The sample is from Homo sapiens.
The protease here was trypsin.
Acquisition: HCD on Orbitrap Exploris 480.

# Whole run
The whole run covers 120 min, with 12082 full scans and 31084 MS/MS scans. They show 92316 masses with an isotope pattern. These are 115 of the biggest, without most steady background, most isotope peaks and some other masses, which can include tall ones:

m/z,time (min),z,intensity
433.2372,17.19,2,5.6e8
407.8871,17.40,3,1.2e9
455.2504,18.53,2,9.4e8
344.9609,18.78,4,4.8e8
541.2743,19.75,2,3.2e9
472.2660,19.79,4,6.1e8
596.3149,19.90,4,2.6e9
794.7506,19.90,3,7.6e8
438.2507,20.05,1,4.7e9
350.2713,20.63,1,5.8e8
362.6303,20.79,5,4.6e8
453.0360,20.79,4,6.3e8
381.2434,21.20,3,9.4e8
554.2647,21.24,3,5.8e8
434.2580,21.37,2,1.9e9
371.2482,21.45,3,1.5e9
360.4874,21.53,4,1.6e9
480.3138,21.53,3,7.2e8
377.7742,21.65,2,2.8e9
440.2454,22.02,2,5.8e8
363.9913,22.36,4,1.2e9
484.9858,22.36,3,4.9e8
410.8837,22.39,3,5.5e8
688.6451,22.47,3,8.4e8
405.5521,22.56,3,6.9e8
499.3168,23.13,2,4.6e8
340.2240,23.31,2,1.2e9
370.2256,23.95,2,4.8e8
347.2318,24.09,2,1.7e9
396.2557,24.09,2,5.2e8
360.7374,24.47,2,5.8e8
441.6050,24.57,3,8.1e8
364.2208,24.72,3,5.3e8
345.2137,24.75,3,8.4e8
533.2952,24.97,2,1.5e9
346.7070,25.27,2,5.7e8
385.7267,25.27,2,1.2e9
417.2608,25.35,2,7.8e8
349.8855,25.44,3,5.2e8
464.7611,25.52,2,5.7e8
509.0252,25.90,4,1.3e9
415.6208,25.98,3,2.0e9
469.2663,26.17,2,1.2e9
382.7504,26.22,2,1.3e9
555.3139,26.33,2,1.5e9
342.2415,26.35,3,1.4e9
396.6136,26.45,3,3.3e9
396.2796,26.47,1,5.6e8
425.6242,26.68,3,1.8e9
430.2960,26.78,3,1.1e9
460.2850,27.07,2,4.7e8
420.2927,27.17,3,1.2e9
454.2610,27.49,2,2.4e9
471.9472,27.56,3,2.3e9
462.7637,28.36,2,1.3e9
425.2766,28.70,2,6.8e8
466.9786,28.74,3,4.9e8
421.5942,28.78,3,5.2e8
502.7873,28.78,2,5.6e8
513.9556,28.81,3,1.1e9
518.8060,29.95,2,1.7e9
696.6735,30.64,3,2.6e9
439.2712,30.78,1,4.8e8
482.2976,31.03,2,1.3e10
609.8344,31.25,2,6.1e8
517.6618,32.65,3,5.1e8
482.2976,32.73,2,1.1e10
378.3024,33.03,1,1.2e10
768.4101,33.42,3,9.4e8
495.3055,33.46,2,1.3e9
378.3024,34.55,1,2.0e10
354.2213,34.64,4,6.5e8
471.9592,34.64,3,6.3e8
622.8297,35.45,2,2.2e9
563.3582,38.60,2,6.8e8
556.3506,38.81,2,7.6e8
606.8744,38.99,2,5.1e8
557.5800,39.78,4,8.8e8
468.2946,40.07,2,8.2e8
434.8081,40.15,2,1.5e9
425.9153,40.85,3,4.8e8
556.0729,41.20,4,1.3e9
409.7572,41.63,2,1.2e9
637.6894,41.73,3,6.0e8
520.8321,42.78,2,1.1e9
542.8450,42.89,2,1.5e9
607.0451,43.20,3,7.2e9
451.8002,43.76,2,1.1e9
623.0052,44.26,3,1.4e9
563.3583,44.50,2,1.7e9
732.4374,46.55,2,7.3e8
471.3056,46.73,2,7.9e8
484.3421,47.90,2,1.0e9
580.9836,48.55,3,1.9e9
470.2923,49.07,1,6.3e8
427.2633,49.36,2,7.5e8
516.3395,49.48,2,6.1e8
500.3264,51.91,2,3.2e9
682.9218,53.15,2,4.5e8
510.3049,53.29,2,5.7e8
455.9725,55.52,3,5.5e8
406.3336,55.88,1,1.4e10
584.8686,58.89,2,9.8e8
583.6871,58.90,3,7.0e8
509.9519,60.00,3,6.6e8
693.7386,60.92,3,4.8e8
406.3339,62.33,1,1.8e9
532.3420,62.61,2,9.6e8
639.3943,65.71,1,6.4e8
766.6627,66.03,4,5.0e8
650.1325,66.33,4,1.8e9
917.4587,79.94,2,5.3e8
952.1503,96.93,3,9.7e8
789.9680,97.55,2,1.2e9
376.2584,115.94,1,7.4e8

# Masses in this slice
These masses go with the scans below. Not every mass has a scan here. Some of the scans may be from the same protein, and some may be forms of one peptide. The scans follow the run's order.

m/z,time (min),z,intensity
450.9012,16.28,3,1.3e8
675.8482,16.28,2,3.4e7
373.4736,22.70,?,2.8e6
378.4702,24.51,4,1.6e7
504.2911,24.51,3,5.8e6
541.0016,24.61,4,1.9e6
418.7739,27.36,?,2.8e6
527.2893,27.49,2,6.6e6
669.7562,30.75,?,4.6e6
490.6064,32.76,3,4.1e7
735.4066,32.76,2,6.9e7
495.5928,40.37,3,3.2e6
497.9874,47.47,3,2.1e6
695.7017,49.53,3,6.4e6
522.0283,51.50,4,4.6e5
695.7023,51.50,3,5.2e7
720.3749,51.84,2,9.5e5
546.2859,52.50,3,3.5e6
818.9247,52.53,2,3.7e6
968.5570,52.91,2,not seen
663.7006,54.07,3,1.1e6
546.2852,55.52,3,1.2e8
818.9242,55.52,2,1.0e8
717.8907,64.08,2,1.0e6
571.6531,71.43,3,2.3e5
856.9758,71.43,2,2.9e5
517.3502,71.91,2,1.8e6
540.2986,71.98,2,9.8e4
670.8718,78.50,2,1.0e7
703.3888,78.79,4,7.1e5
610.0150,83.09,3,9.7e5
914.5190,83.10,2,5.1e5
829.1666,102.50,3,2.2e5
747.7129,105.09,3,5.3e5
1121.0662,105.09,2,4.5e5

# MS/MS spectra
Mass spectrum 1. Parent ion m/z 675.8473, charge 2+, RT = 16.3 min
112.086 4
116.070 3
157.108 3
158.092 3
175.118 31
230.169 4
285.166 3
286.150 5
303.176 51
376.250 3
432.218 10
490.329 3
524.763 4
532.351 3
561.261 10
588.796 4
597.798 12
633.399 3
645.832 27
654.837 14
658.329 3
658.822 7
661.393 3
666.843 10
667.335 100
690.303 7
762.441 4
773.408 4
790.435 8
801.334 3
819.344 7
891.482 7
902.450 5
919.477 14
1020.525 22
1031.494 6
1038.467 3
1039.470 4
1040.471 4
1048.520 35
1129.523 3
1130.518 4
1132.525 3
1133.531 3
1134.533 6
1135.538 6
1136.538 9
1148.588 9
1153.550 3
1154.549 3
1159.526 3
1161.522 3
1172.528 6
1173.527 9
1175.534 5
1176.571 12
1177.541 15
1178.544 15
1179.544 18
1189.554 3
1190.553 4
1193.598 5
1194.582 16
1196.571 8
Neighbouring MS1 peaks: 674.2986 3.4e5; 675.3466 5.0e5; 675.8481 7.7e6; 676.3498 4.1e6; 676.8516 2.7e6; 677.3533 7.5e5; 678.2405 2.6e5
Peptide: [TMTpro]-AREEEEQR (0.99)
Peak labels:
y1: 175.118
y2: 303.176
y3: 432.218
y4: 561.261
y5: 690.303
y6: 819.344
b1: 376.250
b2: 532.351
b3: 661.393
b4: 790.435
b5: 919.477
b6: 1048.520
b6++: 524.763
b7: 1176.571
b7++: 588.796
y1-H2O: 157.108
y1-NH3: 158.092
y2-H2O: 285.166
y2-NH3: 286.150
y6-H2O: 801.334
b4-NH3: 773.408
b5-NH3: 902.450
b6-NH3: 1031.494
a3: 633.399
a4: 762.441
a5: 891.482
a6: 1020.525
a7: 1148.588
precursor-H2O++: 666.843
precursor-NH3++: 667.335
imm(R-NH3): 112.086

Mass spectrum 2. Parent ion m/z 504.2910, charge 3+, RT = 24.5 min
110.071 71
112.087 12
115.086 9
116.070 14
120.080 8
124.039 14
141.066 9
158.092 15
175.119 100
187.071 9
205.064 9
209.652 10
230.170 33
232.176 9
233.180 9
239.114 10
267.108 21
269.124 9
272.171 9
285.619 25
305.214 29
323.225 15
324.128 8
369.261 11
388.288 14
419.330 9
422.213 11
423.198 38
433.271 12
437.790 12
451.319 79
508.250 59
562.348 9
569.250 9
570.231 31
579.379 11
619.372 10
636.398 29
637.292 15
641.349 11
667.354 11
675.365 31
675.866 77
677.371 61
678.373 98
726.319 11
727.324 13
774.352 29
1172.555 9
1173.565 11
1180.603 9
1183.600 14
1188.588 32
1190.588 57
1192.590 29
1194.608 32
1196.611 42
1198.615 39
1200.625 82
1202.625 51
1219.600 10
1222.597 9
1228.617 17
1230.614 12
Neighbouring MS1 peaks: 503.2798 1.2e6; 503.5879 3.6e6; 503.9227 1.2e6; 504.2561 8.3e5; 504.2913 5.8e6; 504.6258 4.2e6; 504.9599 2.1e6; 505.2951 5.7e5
Peptide: [TMTpro]-K[TMTpro]HEGFER (0.95)
Peak labels:
y1: 175.119
y4: 508.250
y5: 637.292
y6: 774.352
b1++: 369.261
b2++: 437.790
y1-NH3: 158.092
imm(H): 110.071
imm(R-NH3): 112.087
imm(F): 120.080
whole tag: 305.214

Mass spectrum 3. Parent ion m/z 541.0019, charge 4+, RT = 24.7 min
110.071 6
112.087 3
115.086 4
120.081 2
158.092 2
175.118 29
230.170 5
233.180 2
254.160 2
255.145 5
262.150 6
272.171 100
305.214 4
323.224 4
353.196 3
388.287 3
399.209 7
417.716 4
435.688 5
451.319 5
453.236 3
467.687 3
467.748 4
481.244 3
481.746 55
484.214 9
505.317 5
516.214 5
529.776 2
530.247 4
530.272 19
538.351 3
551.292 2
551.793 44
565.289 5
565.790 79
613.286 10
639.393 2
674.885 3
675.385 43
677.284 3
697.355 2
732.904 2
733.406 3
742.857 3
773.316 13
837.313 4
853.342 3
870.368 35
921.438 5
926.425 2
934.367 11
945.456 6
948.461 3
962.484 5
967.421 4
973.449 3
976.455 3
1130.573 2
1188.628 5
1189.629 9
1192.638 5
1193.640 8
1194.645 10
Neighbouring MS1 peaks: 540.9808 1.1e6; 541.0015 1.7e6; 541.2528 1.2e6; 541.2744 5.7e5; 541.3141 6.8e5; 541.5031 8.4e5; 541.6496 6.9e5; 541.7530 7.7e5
Peptide: [TMTpro]-ERDEAGPAPPC[Carbamidomethyl]M[Oxidation]MHSR (0.90); alternatively [TMTpro]-ERDEAGPAPPC[Carbamidomethyl]MM[Oxidation]HSR (0.10)
These differ only in where the modification sits.
Peak labels for the leading candidate:
y1: 175.118
y2: 262.150
y3: 399.209
y4: 530.247
y5: 677.284
y6: 837.313
y7: 934.367
y7++: 467.687
y8++: 516.214
b3++: 353.196
b4++: 417.716
b5++: 453.236
b6: 962.484
b6++: 481.746
b7++: 530.272
b8: 1130.573
b8++: 565.790
b11++: 742.857
y1-NH3: 158.092
y5-CH4SO: 613.286
y6-CH4SO: 773.316
y7-CH4SO: 870.368
y7-CH4SO++: 435.688
y8-CH4SO: 967.421
y8-CH4SO++: 484.214
b6-NH3: 945.456
imm(H): 110.071
imm(R-NH3): 112.087
whole tag: 305.214

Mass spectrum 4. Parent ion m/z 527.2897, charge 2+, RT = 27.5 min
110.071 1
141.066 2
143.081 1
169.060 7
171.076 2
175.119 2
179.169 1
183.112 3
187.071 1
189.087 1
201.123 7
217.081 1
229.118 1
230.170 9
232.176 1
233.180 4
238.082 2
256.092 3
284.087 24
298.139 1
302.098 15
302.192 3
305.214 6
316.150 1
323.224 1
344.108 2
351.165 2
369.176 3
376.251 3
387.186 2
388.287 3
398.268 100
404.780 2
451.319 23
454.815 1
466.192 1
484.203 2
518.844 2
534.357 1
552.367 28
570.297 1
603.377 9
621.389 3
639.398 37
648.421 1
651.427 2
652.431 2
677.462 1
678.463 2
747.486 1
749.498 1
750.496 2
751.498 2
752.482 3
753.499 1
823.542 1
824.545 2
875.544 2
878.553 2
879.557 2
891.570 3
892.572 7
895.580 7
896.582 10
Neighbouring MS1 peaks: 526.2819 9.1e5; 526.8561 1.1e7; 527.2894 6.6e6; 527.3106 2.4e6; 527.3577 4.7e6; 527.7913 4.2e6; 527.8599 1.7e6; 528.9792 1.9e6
Peptide: EGDLSTK[TMTpro] (0.98)
Peak labels:
y1: 451.319
y2: 552.367
y3: 639.398
y4: 752.482
b2: 187.071
b3: 302.098
y2-H2O: 534.357
y3-H2O: 621.389
b2-H2O: 169.060
b3-H2O: 284.087
b5-H2O: 484.203
DLS-H2O internal: 298.139
DLS internal: 316.150
whole tag: 305.214

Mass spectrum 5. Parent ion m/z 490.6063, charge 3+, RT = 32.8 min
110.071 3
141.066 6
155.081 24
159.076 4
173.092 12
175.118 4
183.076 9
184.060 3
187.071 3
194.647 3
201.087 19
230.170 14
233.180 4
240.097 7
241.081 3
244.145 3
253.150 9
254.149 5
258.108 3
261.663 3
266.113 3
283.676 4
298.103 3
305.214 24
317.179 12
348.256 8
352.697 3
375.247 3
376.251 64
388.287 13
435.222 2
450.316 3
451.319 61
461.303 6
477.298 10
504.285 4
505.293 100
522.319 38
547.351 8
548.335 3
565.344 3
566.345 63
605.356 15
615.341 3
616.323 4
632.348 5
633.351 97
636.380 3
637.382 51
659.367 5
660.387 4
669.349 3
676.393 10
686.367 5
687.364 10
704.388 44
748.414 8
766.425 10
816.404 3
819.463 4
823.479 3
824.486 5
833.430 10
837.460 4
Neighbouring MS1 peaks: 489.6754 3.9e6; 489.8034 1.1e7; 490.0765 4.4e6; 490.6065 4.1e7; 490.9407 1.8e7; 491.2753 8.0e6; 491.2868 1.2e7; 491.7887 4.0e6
Peptide: [TMTpro]-AEQAEADK[TMTpro] (0.99)
Peak labels:
y1: 451.319
y2: 566.345
y2++: 283.676
y3: 637.382
y4: 766.425
y5: 837.460
b1: 376.251
b2: 505.293
b3: 633.351
b4: 704.388
b5: 833.430
y2-H2O: 548.335
y4-H2O: 748.414
b3-H2O: 615.341
b3-NH3: 616.323
b4-NH3: 687.364
b5-NH3: 816.404
a1: 348.256
a2: 477.298
a3: 605.356
a4: 676.393
AD-CO internal: 159.076
AE-CO internal: 173.092
AE-H2O internal: 183.076
AD internal: 187.071
AE internal: 201.087
EQ-H2O internal: 240.097
EQ internal: 258.108
whole tag: 305.214

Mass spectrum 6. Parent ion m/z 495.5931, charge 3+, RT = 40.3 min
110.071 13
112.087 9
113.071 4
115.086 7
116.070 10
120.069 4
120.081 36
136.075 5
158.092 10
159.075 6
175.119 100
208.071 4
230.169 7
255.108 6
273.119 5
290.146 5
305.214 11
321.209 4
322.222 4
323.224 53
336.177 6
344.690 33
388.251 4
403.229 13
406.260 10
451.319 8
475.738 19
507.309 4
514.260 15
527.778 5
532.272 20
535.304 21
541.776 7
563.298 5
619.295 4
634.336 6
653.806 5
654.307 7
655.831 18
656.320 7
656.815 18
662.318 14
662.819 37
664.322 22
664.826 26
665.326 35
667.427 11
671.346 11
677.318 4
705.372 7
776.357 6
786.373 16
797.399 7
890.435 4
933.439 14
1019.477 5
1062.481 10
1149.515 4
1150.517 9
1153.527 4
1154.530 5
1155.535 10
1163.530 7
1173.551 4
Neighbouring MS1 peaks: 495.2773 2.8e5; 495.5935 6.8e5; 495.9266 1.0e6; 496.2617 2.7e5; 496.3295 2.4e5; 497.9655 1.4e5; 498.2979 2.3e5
Peptide: [TMTpro]-TEFDREIDR (0.99)
Peak labels:
y1: 175.119
y2: 290.146
y3: 403.229
y4: 532.272
y5++: 344.690
y7++: 475.738
b1: 406.260
b2: 535.304
b4: 797.399
b6++: 541.776
b8++: 655.831
y1-NH3: 158.092
y2-NH3: 273.119
y4-H2O: 514.260
y5-NH3: 671.346
y5-NH3++: 336.177
y6-NH3: 786.373
y7-NH3: 933.439
y8-NH3: 1062.481
a2: 507.309
imm(R-NH3): 112.087
imm(F): 120.081
whole tag: 305.214

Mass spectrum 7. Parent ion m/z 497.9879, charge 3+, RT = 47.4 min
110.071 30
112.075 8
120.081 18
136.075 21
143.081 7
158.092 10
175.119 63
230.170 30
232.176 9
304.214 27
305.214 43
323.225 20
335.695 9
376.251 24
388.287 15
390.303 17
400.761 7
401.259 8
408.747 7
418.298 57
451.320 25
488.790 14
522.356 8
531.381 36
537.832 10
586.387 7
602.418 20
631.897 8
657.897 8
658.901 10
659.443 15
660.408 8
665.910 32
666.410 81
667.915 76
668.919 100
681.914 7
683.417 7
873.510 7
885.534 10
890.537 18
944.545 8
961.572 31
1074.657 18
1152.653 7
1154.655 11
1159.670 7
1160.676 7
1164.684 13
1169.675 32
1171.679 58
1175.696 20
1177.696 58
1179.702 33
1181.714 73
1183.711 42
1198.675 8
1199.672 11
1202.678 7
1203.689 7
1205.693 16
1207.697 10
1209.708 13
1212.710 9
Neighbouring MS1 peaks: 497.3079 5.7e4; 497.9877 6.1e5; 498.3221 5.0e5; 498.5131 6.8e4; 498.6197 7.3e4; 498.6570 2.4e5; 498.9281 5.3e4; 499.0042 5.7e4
Peptide: [TMTpro]-LIAGPEK[TMTpro]R (0.99)
Peak labels:
y1: 175.119
y2++: 304.214
y5: 890.537
y6: 961.572
y7: 1074.657
y7++: 537.832
b1: 418.298
b2: 531.381
b3: 602.418
b4: 659.443
b6: 885.534
y1-NH3: 158.092
y4-NH3++: 408.747
y5-NH3: 873.510
y6-NH3: 944.545
a1: 390.303
whole tag: 305.214

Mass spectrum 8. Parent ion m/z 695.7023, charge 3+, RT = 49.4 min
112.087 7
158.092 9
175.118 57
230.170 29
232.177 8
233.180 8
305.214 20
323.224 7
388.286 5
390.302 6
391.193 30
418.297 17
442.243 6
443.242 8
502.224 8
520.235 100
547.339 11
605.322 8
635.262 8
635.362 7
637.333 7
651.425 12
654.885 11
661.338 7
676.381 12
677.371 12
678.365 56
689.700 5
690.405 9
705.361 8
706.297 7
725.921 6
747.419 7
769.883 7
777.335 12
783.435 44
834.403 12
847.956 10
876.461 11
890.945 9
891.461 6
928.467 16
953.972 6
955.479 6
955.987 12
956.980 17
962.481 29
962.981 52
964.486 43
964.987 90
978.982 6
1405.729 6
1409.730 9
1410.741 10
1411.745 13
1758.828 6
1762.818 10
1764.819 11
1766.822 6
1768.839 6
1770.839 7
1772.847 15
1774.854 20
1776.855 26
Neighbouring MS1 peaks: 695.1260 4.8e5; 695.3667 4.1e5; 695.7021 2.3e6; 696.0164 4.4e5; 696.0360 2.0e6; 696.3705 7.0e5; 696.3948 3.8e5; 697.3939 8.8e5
Peptide: [TMTpro]-LEEAEK[TMTpro]AADESER (0.99)
Peak labels:
y1: 175.118
y3: 391.193
y4: 520.235
y5: 635.262
y6: 706.297
y7: 777.335
y8++: 605.322
y10++: 705.361
y11++: 769.883
y12++: 834.403
b1: 418.297
b2: 547.339
b3: 676.381
b4: 747.419
b5: 876.461
b6++: 654.885
b7++: 690.405
b8++: 725.921
b9++: 783.435
b10++: 847.956
b12++: 955.987
y1-NH3: 158.092
y4-H2O: 502.224
a1: 390.302
precursor-H2O+++: 689.700
imm(R-NH3): 112.087
whole tag: 305.214

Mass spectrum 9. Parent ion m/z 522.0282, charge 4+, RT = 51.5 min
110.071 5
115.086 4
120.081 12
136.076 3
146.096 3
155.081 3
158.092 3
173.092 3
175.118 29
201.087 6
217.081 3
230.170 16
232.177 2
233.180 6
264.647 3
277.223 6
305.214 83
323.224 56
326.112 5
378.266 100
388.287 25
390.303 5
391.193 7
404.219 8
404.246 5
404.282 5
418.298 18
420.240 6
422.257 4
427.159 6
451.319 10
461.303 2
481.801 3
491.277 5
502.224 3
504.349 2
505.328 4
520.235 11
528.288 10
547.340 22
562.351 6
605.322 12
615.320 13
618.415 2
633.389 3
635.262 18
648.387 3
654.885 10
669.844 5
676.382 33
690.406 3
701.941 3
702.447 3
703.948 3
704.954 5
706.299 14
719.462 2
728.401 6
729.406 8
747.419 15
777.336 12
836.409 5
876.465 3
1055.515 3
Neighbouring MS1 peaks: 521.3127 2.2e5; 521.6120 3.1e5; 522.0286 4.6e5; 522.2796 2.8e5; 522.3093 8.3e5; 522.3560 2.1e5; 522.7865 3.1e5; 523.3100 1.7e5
The same neutral mass as scan 8, at another charge, but 2 min later. The peaks in common include scan 8's b7++, y1, y3, y4, y5, y6, y7 and y8++.
Peptide: [TMTpro]-LEEAEK[TMTpro]AADESER (0.99)
Peak labels:
y1: 175.118
y3: 391.193
y4: 520.235
y5: 635.262
y6: 706.299
y7: 777.336
y8++: 605.322
y9++: 669.844
b1: 418.298
b2: 547.340
b3: 676.382
b4: 747.419
b5: 876.465
b6++: 654.885
b7++: 690.406
y1-NH3: 158.092
y4-H2O: 502.224
b4-H2O: 729.406
a1: 390.303
a3: 648.387
AEK[TMTpro] internal: 633.389
whole tag: 305.214

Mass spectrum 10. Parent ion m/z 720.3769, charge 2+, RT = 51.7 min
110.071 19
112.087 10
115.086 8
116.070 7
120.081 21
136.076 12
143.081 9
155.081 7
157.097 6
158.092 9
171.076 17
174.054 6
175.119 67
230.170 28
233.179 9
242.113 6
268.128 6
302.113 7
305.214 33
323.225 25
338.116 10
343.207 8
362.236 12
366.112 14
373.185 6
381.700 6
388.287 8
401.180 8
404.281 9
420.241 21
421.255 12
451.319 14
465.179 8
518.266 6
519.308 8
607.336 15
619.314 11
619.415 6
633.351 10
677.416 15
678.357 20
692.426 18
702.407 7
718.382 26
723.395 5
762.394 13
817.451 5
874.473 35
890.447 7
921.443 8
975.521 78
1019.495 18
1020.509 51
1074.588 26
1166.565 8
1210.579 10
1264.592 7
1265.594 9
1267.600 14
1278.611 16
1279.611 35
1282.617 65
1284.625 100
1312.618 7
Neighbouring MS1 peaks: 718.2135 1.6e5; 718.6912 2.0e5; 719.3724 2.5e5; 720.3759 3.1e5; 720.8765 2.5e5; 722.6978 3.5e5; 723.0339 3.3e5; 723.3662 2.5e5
Peptide: [TMTpro]-DVNQ[Deamidated]QEFVR (0.99)
Peak labels:
y1: 175.119
y3: 421.255
y5: 678.357
y7: 921.443
y8: 1020.509
b1: 420.241
b2: 519.308
b3: 633.351
b4: 762.394
b5: 890.447
b6: 1019.495
b7: 1166.565
y1-NH3: 158.092
imm(R-NH3): 112.087
imm(F): 120.081
whole tag: 305.214

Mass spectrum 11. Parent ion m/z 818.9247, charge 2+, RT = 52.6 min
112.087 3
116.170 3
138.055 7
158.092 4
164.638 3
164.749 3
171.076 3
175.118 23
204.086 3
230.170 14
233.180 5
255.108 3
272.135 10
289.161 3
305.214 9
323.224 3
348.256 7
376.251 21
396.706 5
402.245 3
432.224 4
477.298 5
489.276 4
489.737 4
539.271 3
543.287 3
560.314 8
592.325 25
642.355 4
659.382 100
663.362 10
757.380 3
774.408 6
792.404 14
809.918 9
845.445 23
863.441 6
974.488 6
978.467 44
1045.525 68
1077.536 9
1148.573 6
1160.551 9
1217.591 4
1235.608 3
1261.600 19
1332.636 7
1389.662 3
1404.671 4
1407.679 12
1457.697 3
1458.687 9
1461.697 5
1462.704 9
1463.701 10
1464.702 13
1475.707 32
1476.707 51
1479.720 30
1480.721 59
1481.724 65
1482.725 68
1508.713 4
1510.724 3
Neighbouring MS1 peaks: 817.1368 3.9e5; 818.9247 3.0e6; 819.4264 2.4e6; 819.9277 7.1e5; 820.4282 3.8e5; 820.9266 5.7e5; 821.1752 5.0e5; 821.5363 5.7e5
Peptide: [TMTpro]-ATDAEADVASLNR (0.99)
Peak labels:
y1: 175.118
y2: 289.161
y3: 402.245
y4: 489.276
y5: 560.314
y6: 659.382
y7: 774.408
y8: 845.445
y9: 974.488
y10: 1045.525
y11: 1160.551
y12: 1261.600
b1: 376.251
b2: 477.298
b3: 592.325
b4: 663.362
b5: 792.404
b6: 863.441
b7: 978.467
b8: 1077.536
b9: 1148.573
b10: 1235.608
y1-NH3: 158.092
y2-NH3: 272.135
y5-NH3: 543.287
y6-NH3: 642.355
y7-NH3: 757.380
b10-H2O: 1217.591
a1: 348.256
precursor-H2O++: 809.918
imm(R-NH3): 112.087
whole tag: 305.214

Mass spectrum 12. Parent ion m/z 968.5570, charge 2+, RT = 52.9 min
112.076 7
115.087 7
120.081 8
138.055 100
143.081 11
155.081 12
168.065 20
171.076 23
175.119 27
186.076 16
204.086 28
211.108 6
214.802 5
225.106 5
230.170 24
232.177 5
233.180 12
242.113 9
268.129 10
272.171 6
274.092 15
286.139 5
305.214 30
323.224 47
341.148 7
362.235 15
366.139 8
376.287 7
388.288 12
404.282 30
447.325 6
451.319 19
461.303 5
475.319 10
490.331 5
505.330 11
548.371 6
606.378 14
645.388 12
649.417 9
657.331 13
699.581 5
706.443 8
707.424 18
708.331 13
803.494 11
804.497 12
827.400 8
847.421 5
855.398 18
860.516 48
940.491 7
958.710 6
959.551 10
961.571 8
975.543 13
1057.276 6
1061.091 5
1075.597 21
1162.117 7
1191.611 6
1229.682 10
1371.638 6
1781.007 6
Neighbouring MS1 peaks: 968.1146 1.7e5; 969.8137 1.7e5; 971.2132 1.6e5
Peptide: unidentified

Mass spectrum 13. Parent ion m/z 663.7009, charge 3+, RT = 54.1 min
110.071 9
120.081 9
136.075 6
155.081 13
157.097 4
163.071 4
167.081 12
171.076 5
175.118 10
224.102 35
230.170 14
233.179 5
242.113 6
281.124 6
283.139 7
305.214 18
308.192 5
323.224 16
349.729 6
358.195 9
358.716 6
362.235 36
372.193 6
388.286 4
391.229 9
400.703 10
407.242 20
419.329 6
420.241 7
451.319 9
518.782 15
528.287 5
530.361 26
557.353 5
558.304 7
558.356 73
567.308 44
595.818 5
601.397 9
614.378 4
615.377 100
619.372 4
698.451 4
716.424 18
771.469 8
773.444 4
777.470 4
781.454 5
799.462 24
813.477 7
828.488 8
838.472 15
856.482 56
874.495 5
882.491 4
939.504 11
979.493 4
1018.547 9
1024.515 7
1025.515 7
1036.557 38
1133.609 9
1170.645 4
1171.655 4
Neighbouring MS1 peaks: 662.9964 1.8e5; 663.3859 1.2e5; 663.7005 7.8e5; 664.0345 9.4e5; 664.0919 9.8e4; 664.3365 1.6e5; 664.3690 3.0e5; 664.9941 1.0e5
Peptide: [TMTpro]-GPVGPP[Oxidation]GAP[Oxidation]GRDGSK[TMTpro] (0.35)
Peak labels:
y1: 451.319
y7++: 518.782
b1: 362.235
b3: 558.356
b4: 615.377
b7: 882.491
a3: 530.361
P[Oxidation]GA internal: 242.113
whole tag: 305.214

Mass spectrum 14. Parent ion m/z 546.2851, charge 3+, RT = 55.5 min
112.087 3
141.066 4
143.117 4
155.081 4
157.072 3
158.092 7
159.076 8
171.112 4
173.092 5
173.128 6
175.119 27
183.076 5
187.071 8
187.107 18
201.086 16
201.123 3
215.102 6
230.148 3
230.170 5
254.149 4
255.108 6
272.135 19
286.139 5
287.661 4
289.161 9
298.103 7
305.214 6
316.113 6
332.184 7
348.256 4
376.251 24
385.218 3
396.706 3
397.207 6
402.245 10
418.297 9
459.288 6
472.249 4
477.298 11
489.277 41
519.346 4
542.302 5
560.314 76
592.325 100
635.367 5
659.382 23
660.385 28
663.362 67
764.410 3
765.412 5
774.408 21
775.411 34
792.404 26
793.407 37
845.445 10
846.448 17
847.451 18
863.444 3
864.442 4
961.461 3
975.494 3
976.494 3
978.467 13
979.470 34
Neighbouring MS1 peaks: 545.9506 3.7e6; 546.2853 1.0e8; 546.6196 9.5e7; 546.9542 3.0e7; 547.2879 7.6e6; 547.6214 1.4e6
The same neutral mass as scan 11, in a different charge state, but 3 min later. Recurring here: scan 11's y1, y2, y3, y4, y5, y6, y7 and y8.
Peptide: [TMTpro]-ATDAEADVASLNR (0.99)
Peak labels:
y1: 175.119
y2: 289.161
y3: 402.245
y4: 489.277
y5: 560.314
y6: 659.382
y7: 774.408
y8: 845.445
b1: 376.251
b2: 477.298
b3: 592.325
b4: 663.362
b5: 792.404
b6: 863.444
b7: 978.467
y1-NH3: 158.092
y2-NH3: 272.135
y3-NH3: 385.218
y4-NH3: 472.249
y5-H2O: 542.302
b2-H2O: 459.288
a1: 348.256
a4: 635.367
a5: 764.410
AS-H2O internal: 141.066
VA-CO internal: 143.117
AS internal: 159.076
VA internal: 171.112
AE-CO internal: 173.092
SL-CO internal: 173.128
AE-H2O internal: 183.076
DA internal: 187.071
DV-CO internal: 187.107
AE internal: 201.086
SL internal: 201.123
DV internal: 215.102
ADV internal: 286.139
DAE-H2O internal: 298.103
DAE internal: 316.113
imm(R-NH3): 112.087
whole tag: 305.214

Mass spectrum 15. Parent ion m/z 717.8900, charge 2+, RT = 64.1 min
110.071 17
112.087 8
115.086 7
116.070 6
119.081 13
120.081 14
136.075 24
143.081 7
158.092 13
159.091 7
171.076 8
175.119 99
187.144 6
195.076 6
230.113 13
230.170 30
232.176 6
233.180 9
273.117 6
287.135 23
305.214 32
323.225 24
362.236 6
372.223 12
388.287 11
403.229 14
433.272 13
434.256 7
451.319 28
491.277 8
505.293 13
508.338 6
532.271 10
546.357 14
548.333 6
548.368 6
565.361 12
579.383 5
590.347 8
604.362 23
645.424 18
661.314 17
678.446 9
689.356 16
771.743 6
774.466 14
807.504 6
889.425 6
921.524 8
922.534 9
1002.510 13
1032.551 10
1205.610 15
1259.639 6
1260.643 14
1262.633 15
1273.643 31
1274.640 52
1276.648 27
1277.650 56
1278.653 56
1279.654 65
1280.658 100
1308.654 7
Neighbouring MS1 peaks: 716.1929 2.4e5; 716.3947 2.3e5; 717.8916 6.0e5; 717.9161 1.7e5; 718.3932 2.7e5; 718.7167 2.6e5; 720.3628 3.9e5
Peptide: [TMTpro]-QLVEEELDR (0.99)
Peak labels:
y1: 175.119
y3: 403.229
y4: 532.271
y5: 661.314
y7: 889.425
y8: 1002.510
b1: 433.272
b2: 546.357
b3: 645.424
b4: 774.466
b6: 1032.551
y1-NH3: 158.092
y2-NH3: 273.117
imm(R-NH3): 112.087
whole tag: 305.214

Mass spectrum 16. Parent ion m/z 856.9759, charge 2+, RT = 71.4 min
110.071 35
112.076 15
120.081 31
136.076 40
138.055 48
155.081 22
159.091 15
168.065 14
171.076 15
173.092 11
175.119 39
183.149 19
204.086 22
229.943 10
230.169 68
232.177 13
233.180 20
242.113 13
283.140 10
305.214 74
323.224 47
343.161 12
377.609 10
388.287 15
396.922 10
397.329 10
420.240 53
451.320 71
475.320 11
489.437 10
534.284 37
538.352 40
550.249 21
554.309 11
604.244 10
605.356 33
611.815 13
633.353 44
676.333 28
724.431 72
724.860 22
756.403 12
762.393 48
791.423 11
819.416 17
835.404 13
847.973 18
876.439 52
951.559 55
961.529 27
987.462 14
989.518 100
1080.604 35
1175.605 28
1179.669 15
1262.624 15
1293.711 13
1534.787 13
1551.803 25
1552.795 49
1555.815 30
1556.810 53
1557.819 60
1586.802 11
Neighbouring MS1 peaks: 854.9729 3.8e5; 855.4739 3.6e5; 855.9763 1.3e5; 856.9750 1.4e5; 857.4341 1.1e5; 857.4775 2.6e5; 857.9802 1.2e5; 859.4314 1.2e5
Peptide: [TMTpro]-DNVEGGIWSK[TMTpro] (0.99)
Peak labels:
y1: 451.320
y2: 538.352
y3: 724.431
y6: 951.559
y7: 1080.604
y8: 1179.669
y9: 1293.711
b1: 420.240
b2: 534.284
b3: 633.353
b4: 762.393
b5: 819.416
b6: 876.439
b7: 989.518
b8: 1175.605
b9: 1262.624
a3: 605.356
a5: 791.423
a7: 961.529
precursor-H2O++: 847.973
NVE internal: 343.161
imm(W): 159.091
whole tag: 305.214

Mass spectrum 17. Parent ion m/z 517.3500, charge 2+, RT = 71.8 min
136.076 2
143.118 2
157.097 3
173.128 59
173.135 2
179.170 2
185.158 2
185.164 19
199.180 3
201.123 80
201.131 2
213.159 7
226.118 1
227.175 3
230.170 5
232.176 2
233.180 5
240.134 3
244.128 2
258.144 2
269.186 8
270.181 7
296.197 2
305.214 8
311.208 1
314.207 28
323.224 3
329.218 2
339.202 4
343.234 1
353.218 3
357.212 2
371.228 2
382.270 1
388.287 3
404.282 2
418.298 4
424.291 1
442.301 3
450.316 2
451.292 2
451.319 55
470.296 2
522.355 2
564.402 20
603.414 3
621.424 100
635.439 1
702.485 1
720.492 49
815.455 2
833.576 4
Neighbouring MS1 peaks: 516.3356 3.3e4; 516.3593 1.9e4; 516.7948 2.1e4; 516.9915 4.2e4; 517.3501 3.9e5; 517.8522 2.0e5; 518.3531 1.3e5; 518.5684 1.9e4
Peptide: SLIVGLK[TMTpro] (0.98)
Peak labels:
y1: 451.319
y2: 564.402
y3: 621.424
y4: 720.492
y5: 833.576
b2: 201.123
b3: 314.207
b5: 470.296
y3-H2O: 603.414
y4-H2O: 702.485
b3-H2O: 296.197
a2: 173.128
a5: 442.301
VG internal: 157.097
IV-CO internal: 185.164
LI-CO internal: 199.180
IV internal: 213.159
LI internal: 227.175
IVG internal: 270.181
whole tag: 305.214

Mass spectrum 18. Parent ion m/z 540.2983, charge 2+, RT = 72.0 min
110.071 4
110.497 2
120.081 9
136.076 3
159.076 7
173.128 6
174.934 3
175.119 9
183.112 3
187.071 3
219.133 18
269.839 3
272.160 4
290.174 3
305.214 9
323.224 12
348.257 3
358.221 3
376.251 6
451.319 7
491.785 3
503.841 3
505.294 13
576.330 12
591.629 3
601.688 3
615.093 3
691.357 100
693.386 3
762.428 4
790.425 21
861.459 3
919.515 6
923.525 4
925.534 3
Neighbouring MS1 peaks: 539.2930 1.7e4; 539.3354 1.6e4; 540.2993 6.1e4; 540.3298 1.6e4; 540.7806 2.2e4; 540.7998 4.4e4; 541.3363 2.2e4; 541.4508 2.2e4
Peptide: [TMTpro]-AEADVASL (0.99)
Peak labels:
y2: 219.133
y3: 290.174
b1: 376.251
b2: 505.294
b3: 576.330
b4: 691.357
b5: 790.425
b6: 861.459
y3-H2O: 272.160
a1: 348.257
a5: 762.428
AS internal: 159.076
AD internal: 187.071
whole tag: 305.214

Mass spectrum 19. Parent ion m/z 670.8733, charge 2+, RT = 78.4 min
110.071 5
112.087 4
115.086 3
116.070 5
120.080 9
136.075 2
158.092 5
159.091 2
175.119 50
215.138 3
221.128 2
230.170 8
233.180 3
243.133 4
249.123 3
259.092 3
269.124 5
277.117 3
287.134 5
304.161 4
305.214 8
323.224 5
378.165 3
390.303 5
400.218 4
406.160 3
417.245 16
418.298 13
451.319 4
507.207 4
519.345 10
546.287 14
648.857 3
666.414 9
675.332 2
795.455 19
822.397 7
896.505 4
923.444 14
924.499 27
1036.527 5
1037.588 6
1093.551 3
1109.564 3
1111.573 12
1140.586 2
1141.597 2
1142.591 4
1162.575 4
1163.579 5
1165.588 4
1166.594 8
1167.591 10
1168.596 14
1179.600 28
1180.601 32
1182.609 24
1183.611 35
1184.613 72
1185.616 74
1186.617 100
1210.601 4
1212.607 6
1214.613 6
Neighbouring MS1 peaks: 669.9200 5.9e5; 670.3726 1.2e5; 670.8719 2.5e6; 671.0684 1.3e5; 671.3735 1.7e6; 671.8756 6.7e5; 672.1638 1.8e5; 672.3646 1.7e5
Peptide: [TMTpro]-LTFEELER (0.99)
Peak labels:
y1: 175.119
y2: 304.161
y3: 417.245
y4: 546.287
y5: 675.332
y6: 822.397
y7: 923.444
b1: 418.298
b2: 519.345
b3: 666.414
b4: 795.455
b5: 924.499
b6: 1037.588
y1-NH3: 158.092
y2-NH3: 287.134
y3-NH3: 400.218
a1: 390.303
a5: 896.505
TFE internal: 378.165
FEE internal: 406.160
TFEE internal: 507.207
imm(R-NH3): 112.087
imm(F): 120.080
whole tag: 305.214

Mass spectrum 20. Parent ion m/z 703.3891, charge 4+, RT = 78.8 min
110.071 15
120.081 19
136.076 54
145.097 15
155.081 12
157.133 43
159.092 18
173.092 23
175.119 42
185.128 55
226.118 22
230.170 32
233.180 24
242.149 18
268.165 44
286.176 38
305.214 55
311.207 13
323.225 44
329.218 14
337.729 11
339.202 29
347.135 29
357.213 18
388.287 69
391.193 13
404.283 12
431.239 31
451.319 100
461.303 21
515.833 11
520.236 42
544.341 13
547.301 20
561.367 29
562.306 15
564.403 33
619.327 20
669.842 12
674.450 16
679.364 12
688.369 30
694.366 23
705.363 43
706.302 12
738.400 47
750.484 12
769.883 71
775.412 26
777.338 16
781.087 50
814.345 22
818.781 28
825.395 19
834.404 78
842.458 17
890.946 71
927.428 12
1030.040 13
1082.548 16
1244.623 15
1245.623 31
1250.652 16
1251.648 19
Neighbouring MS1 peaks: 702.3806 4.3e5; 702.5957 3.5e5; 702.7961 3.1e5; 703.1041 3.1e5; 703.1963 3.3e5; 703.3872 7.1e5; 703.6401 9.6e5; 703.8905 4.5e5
Against scan 8, the neutral mass is about 725.44 Da heavier. Recurring here: that scan's y1, y3, y4, y6, y7, y10++, y11++ and y12++.
Peptide: LATALQK[TMTpro]LEEAEK[TMTpro]AADESER (0.99)
Peak labels:
y1: 175.119
y3: 391.193
y4: 520.236
y6: 706.302
y7: 777.338
y9++: 669.842
y10++: 705.363
y11++: 769.883
y12++: 834.404
y13++: 890.946
y14+++: 738.400
y15+++: 781.087
y16+++: 818.781
y17+++: 842.458
b2: 185.128
b3: 286.176
b4: 357.213
b7++: 515.833
y12-H2O++: 825.395
b3-H2O: 268.165
b4-H2O: 339.202
a2: 157.133
a4: 329.218
AT-CO internal: 145.097
AT-H2O internal: 155.081
AT internal: 173.092
LQ internal: 242.149
QK[TMTpro] internal: 561.367
LQK[TMTpro] internal: 674.450
whole tag: 305.214

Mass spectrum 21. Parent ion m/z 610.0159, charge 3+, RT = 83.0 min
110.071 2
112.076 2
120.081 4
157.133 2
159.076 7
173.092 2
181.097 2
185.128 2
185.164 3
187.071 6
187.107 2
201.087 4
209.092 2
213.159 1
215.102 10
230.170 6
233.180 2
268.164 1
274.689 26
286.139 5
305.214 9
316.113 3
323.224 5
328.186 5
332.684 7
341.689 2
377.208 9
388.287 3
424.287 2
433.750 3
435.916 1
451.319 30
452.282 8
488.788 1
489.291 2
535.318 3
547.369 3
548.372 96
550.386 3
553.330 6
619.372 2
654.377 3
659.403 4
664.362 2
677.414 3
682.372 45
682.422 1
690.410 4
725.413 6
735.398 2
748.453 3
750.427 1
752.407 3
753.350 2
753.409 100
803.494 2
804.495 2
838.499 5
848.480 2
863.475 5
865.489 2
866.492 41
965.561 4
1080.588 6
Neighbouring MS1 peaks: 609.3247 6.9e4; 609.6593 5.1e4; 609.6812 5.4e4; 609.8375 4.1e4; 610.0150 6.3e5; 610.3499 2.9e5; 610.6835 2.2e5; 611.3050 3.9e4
Peptide: [TMTpro]-FTEAIVDAEPK[TMTpro] (0.99)
Peak labels:
y1: 451.319
y2: 548.372
y2++: 274.689
y3: 677.414
y4: 748.453
y5: 863.475
b1: 452.282
b2: 553.330
b3: 682.372
b4: 753.409
b5: 866.492
b6: 965.561
b7: 1080.588
y3-H2O: 659.403
b2-H2O: 535.318
b3-H2O: 664.362
b4-H2O: 735.398
b5-H2O: 848.480
a1: 424.287
a3: 654.377
a4: 725.413
a5: 838.499
AI-CO internal: 157.133
DA-CO internal: 159.076
EA-CO internal: 173.092
AI internal: 185.128
IV-CO internal: 185.164
DA internal: 187.071
VD-CO internal: 187.107
EA internal: 201.087
IV internal: 213.159
VD internal: 215.102
VDA internal: 286.139
DAE internal: 316.113
IVD internal: 328.186
imm(F): 120.081
whole tag: 305.214

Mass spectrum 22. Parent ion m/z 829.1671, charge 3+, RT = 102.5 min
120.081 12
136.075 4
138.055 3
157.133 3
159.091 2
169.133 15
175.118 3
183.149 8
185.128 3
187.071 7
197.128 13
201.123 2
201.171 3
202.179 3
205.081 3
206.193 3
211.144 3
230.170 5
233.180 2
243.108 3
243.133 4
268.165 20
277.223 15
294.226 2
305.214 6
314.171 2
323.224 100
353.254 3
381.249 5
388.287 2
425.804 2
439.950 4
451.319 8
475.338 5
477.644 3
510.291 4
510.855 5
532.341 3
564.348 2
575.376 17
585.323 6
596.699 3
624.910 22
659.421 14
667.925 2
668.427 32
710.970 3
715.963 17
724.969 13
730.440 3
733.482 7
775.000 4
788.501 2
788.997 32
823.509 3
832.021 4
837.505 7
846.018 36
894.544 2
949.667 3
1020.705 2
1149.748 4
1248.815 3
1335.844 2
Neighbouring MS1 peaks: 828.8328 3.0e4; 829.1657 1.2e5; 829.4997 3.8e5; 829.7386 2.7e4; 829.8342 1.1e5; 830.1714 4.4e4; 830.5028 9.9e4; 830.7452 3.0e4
Peptide: [TMTpro]-K[TMTpro]LVAEVSLQNPLPVALEG (0.99)
Peak labels:
y2: 205.081
y6: 585.323
b2++: 425.804
b3: 949.667
b3++: 475.338
b4: 1020.705
b4++: 510.855
b5: 1149.748
b5++: 575.376
b6: 1248.815
b6++: 624.910
b7: 1335.844
b7++: 668.427
b8++: 724.969
b9++: 788.997
b10++: 846.018
b11++: 894.544
y2-H2O: 187.071
b7-H2O++: 659.421
b8-H2O++: 715.963
b10-NH3++: 837.505
AL-CO internal: 157.133
PV-CO internal: 169.133
PL-CO internal: 183.149
AL internal: 185.128
PV internal: 197.128
SL internal: 201.123
PL internal: 211.144
QN internal: 243.108
LE internal: 243.133
PVA internal: 268.165
ALE internal: 314.171
LPVA internal: 381.249
PVALE internal: 510.291
whole tag: 305.214

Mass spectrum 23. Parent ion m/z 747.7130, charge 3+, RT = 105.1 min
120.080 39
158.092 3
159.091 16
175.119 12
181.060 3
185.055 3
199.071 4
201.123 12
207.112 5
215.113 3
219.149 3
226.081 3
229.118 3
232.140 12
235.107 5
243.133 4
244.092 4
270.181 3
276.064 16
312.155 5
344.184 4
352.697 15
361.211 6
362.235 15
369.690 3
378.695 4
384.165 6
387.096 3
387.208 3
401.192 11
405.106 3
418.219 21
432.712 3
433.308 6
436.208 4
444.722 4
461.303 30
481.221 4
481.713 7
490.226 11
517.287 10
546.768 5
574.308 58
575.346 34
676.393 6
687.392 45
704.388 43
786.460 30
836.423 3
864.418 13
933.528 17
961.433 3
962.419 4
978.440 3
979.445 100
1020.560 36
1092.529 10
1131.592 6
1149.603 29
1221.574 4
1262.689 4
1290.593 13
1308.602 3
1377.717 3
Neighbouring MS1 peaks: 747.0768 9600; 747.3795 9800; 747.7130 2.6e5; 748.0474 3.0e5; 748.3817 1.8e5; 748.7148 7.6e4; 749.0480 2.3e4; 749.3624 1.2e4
Peptide: [TMTpro]-GVNEC[Carbamidomethyl]DIESFVLGVWGR (0.99)
Peak labels:
y1: 175.119
y2: 232.140
y3: 418.219
y4: 517.287
y5: 574.308
y6: 687.392
y7: 786.460
y8: 933.528
y9: 1020.560
y10: 1149.603
y11: 1262.689
y12: 1377.717
b1: 362.235
b2: 461.303
b3: 575.346
b4: 704.388
b5: 864.418
b6: 979.445
b7: 1092.529
b8: 1221.574
b9: 1308.602
y1-NH3: 158.092
y2-NH3: 215.113
y3-NH3: 401.192
y10-H2O: 1131.592
b6-H2O: 961.433
b6-NH3: 962.419
b9-H2O: 1290.593
a2: 433.308
a4: 676.393
a5: 836.423
DI-CO internal: 201.123
SF-CO internal: 207.112
NE-H2O internal: 226.081
DI internal: 229.118
SF internal: 235.107
IE internal: 243.133
NE internal: 244.092
VLG internal: 270.181
C[Carbamidomethyl]D internal: 276.064
EC[Carbamidomethyl]D-H2O internal: 387.096
EC[Carbamidomethyl]D internal: 405.106
imm(F): 120.080
imm(W): 159.091

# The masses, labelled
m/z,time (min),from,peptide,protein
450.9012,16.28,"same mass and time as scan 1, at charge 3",[TMTpro]-AREEEEQR,NEXN
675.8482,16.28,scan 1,[TMTpro]-AREEEEQR,NEXN
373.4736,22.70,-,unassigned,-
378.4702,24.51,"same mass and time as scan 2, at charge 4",[TMTpro]-K[TMTpro]HEGFER,SPTAN1
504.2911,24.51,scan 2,[TMTpro]-K[TMTpro]HEGFER,SPTAN1
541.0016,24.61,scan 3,[TMTpro]-ERDEAGPAPPC[Carbamidomethyl]M[Oxidation]MHSR (site uncertain),TINAGL1
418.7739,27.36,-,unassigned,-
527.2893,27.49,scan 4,EGDLSTK[TMTpro],TGM2
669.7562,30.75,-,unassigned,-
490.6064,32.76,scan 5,[TMTpro]-AEQAEADK[TMTpro],TPM1 (or a close relative)
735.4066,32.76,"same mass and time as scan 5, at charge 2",[TMTpro]-AEQAEADK[TMTpro],TPM1 (or a close relative)
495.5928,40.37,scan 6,[TMTpro]-TEFDREIDR,HK1
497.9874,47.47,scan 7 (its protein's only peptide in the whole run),[TMTpro]-LIAGPEK[TMTpro]R,NAPRT (rests on one peptide)
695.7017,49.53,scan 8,[TMTpro]-LEEAEK[TMTpro]AADESER,TPM1 (or a close relative)
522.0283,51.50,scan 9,[TMTpro]-LEEAEK[TMTpro]AADESER,TPM1 (or a close relative)
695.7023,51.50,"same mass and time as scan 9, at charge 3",[TMTpro]-LEEAEK[TMTpro]AADESER,TPM1 (or a close relative)
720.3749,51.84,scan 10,[TMTpro]-DVNQ[Deamidated]QEFVR,RPS19
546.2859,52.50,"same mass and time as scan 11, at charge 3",[TMTpro]-ATDAEADVASLNR,TPM1 (or a close relative)
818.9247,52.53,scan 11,[TMTpro]-ATDAEADVASLNR,TPM1 (or a close relative)
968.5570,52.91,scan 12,unassigned,-
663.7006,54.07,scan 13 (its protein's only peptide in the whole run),[TMTpro]-GPVGPP[Oxidation]GAP[Oxidation]GRDGSK[TMTpro] (only a guess),"CCBE1, if the peptide is right (rests on one peptide)"
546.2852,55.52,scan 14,[TMTpro]-ATDAEADVASLNR,TPM1 (or a close relative)
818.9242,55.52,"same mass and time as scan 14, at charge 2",[TMTpro]-ATDAEADVASLNR,TPM1 (or a close relative)
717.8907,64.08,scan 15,[TMTpro]-QLVEEELDR,TPM1 (or a close relative)
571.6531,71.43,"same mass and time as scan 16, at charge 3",[TMTpro]-DNVEGGIWSK[TMTpro],ABI3BP
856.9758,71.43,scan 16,[TMTpro]-DNVEGGIWSK[TMTpro],ABI3BP
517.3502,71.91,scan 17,SLIVGLK[TMTpro],TGM2
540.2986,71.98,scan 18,[TMTpro]-AEADVASL,TPM1 (or a close relative)
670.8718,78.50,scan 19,[TMTpro]-LTFEELER,NEXN
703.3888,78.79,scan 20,LATALQK[TMTpro]LEEAEK[TMTpro]AADESER,TPM1 (or a close relative)
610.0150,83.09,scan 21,[TMTpro]-FTEAIVDAEPK[TMTpro],ABI3BP
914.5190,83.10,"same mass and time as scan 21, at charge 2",[TMTpro]-FTEAIVDAEPK[TMTpro],ABI3BP
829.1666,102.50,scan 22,[TMTpro]-K[TMTpro]LVAEVSLQNPLPVALEG,TGM2
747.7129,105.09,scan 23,[TMTpro]-GVNEC[Carbamidomethyl]DIESFVLGVWGR,TINAGL1
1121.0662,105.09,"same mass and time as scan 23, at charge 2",[TMTpro]-GVNEC[Carbamidomethyl]DIESFVLGVWGR,TINAGL1

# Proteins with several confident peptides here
- Scans 1 and 19: 2 peptides of Nexilin (NEXN, Q0ZGT2). These scans cover residues 249-256 and 523-530 of its 675 residues.
- Scans 3 and 23: 2 peptides of Tubulointerstitial nephritis antigen-like (TINAGL1, Q9GZM7). These scans cover residues 299-314 and 442-458 of its 467 residues.
- Scans 4, 17 and 22: 3 peptides of Protein-glutamine gamma-glutamyltransferase 2 (TGM2, P21980). These scans cover residues 381-387, 419-425 and 602-619 of its 687 residues.
- Scans 5, 8, 9, 11, 14, 15, 18 and 20: 6 peptides of Tropomyosin alpha-1 chain (TPM1, P09493). These scans cover residues 22-29, 78-90, 93-101 and 106-125 of its 284 residues. Each could also come from a close relative.
- Scans 16 and 21: 2 peptides of Target of Nesh-SH3 (ABI3BP, Q7Z7G0). These scans cover residues 81-91 and 196-205 of its 1068 residues.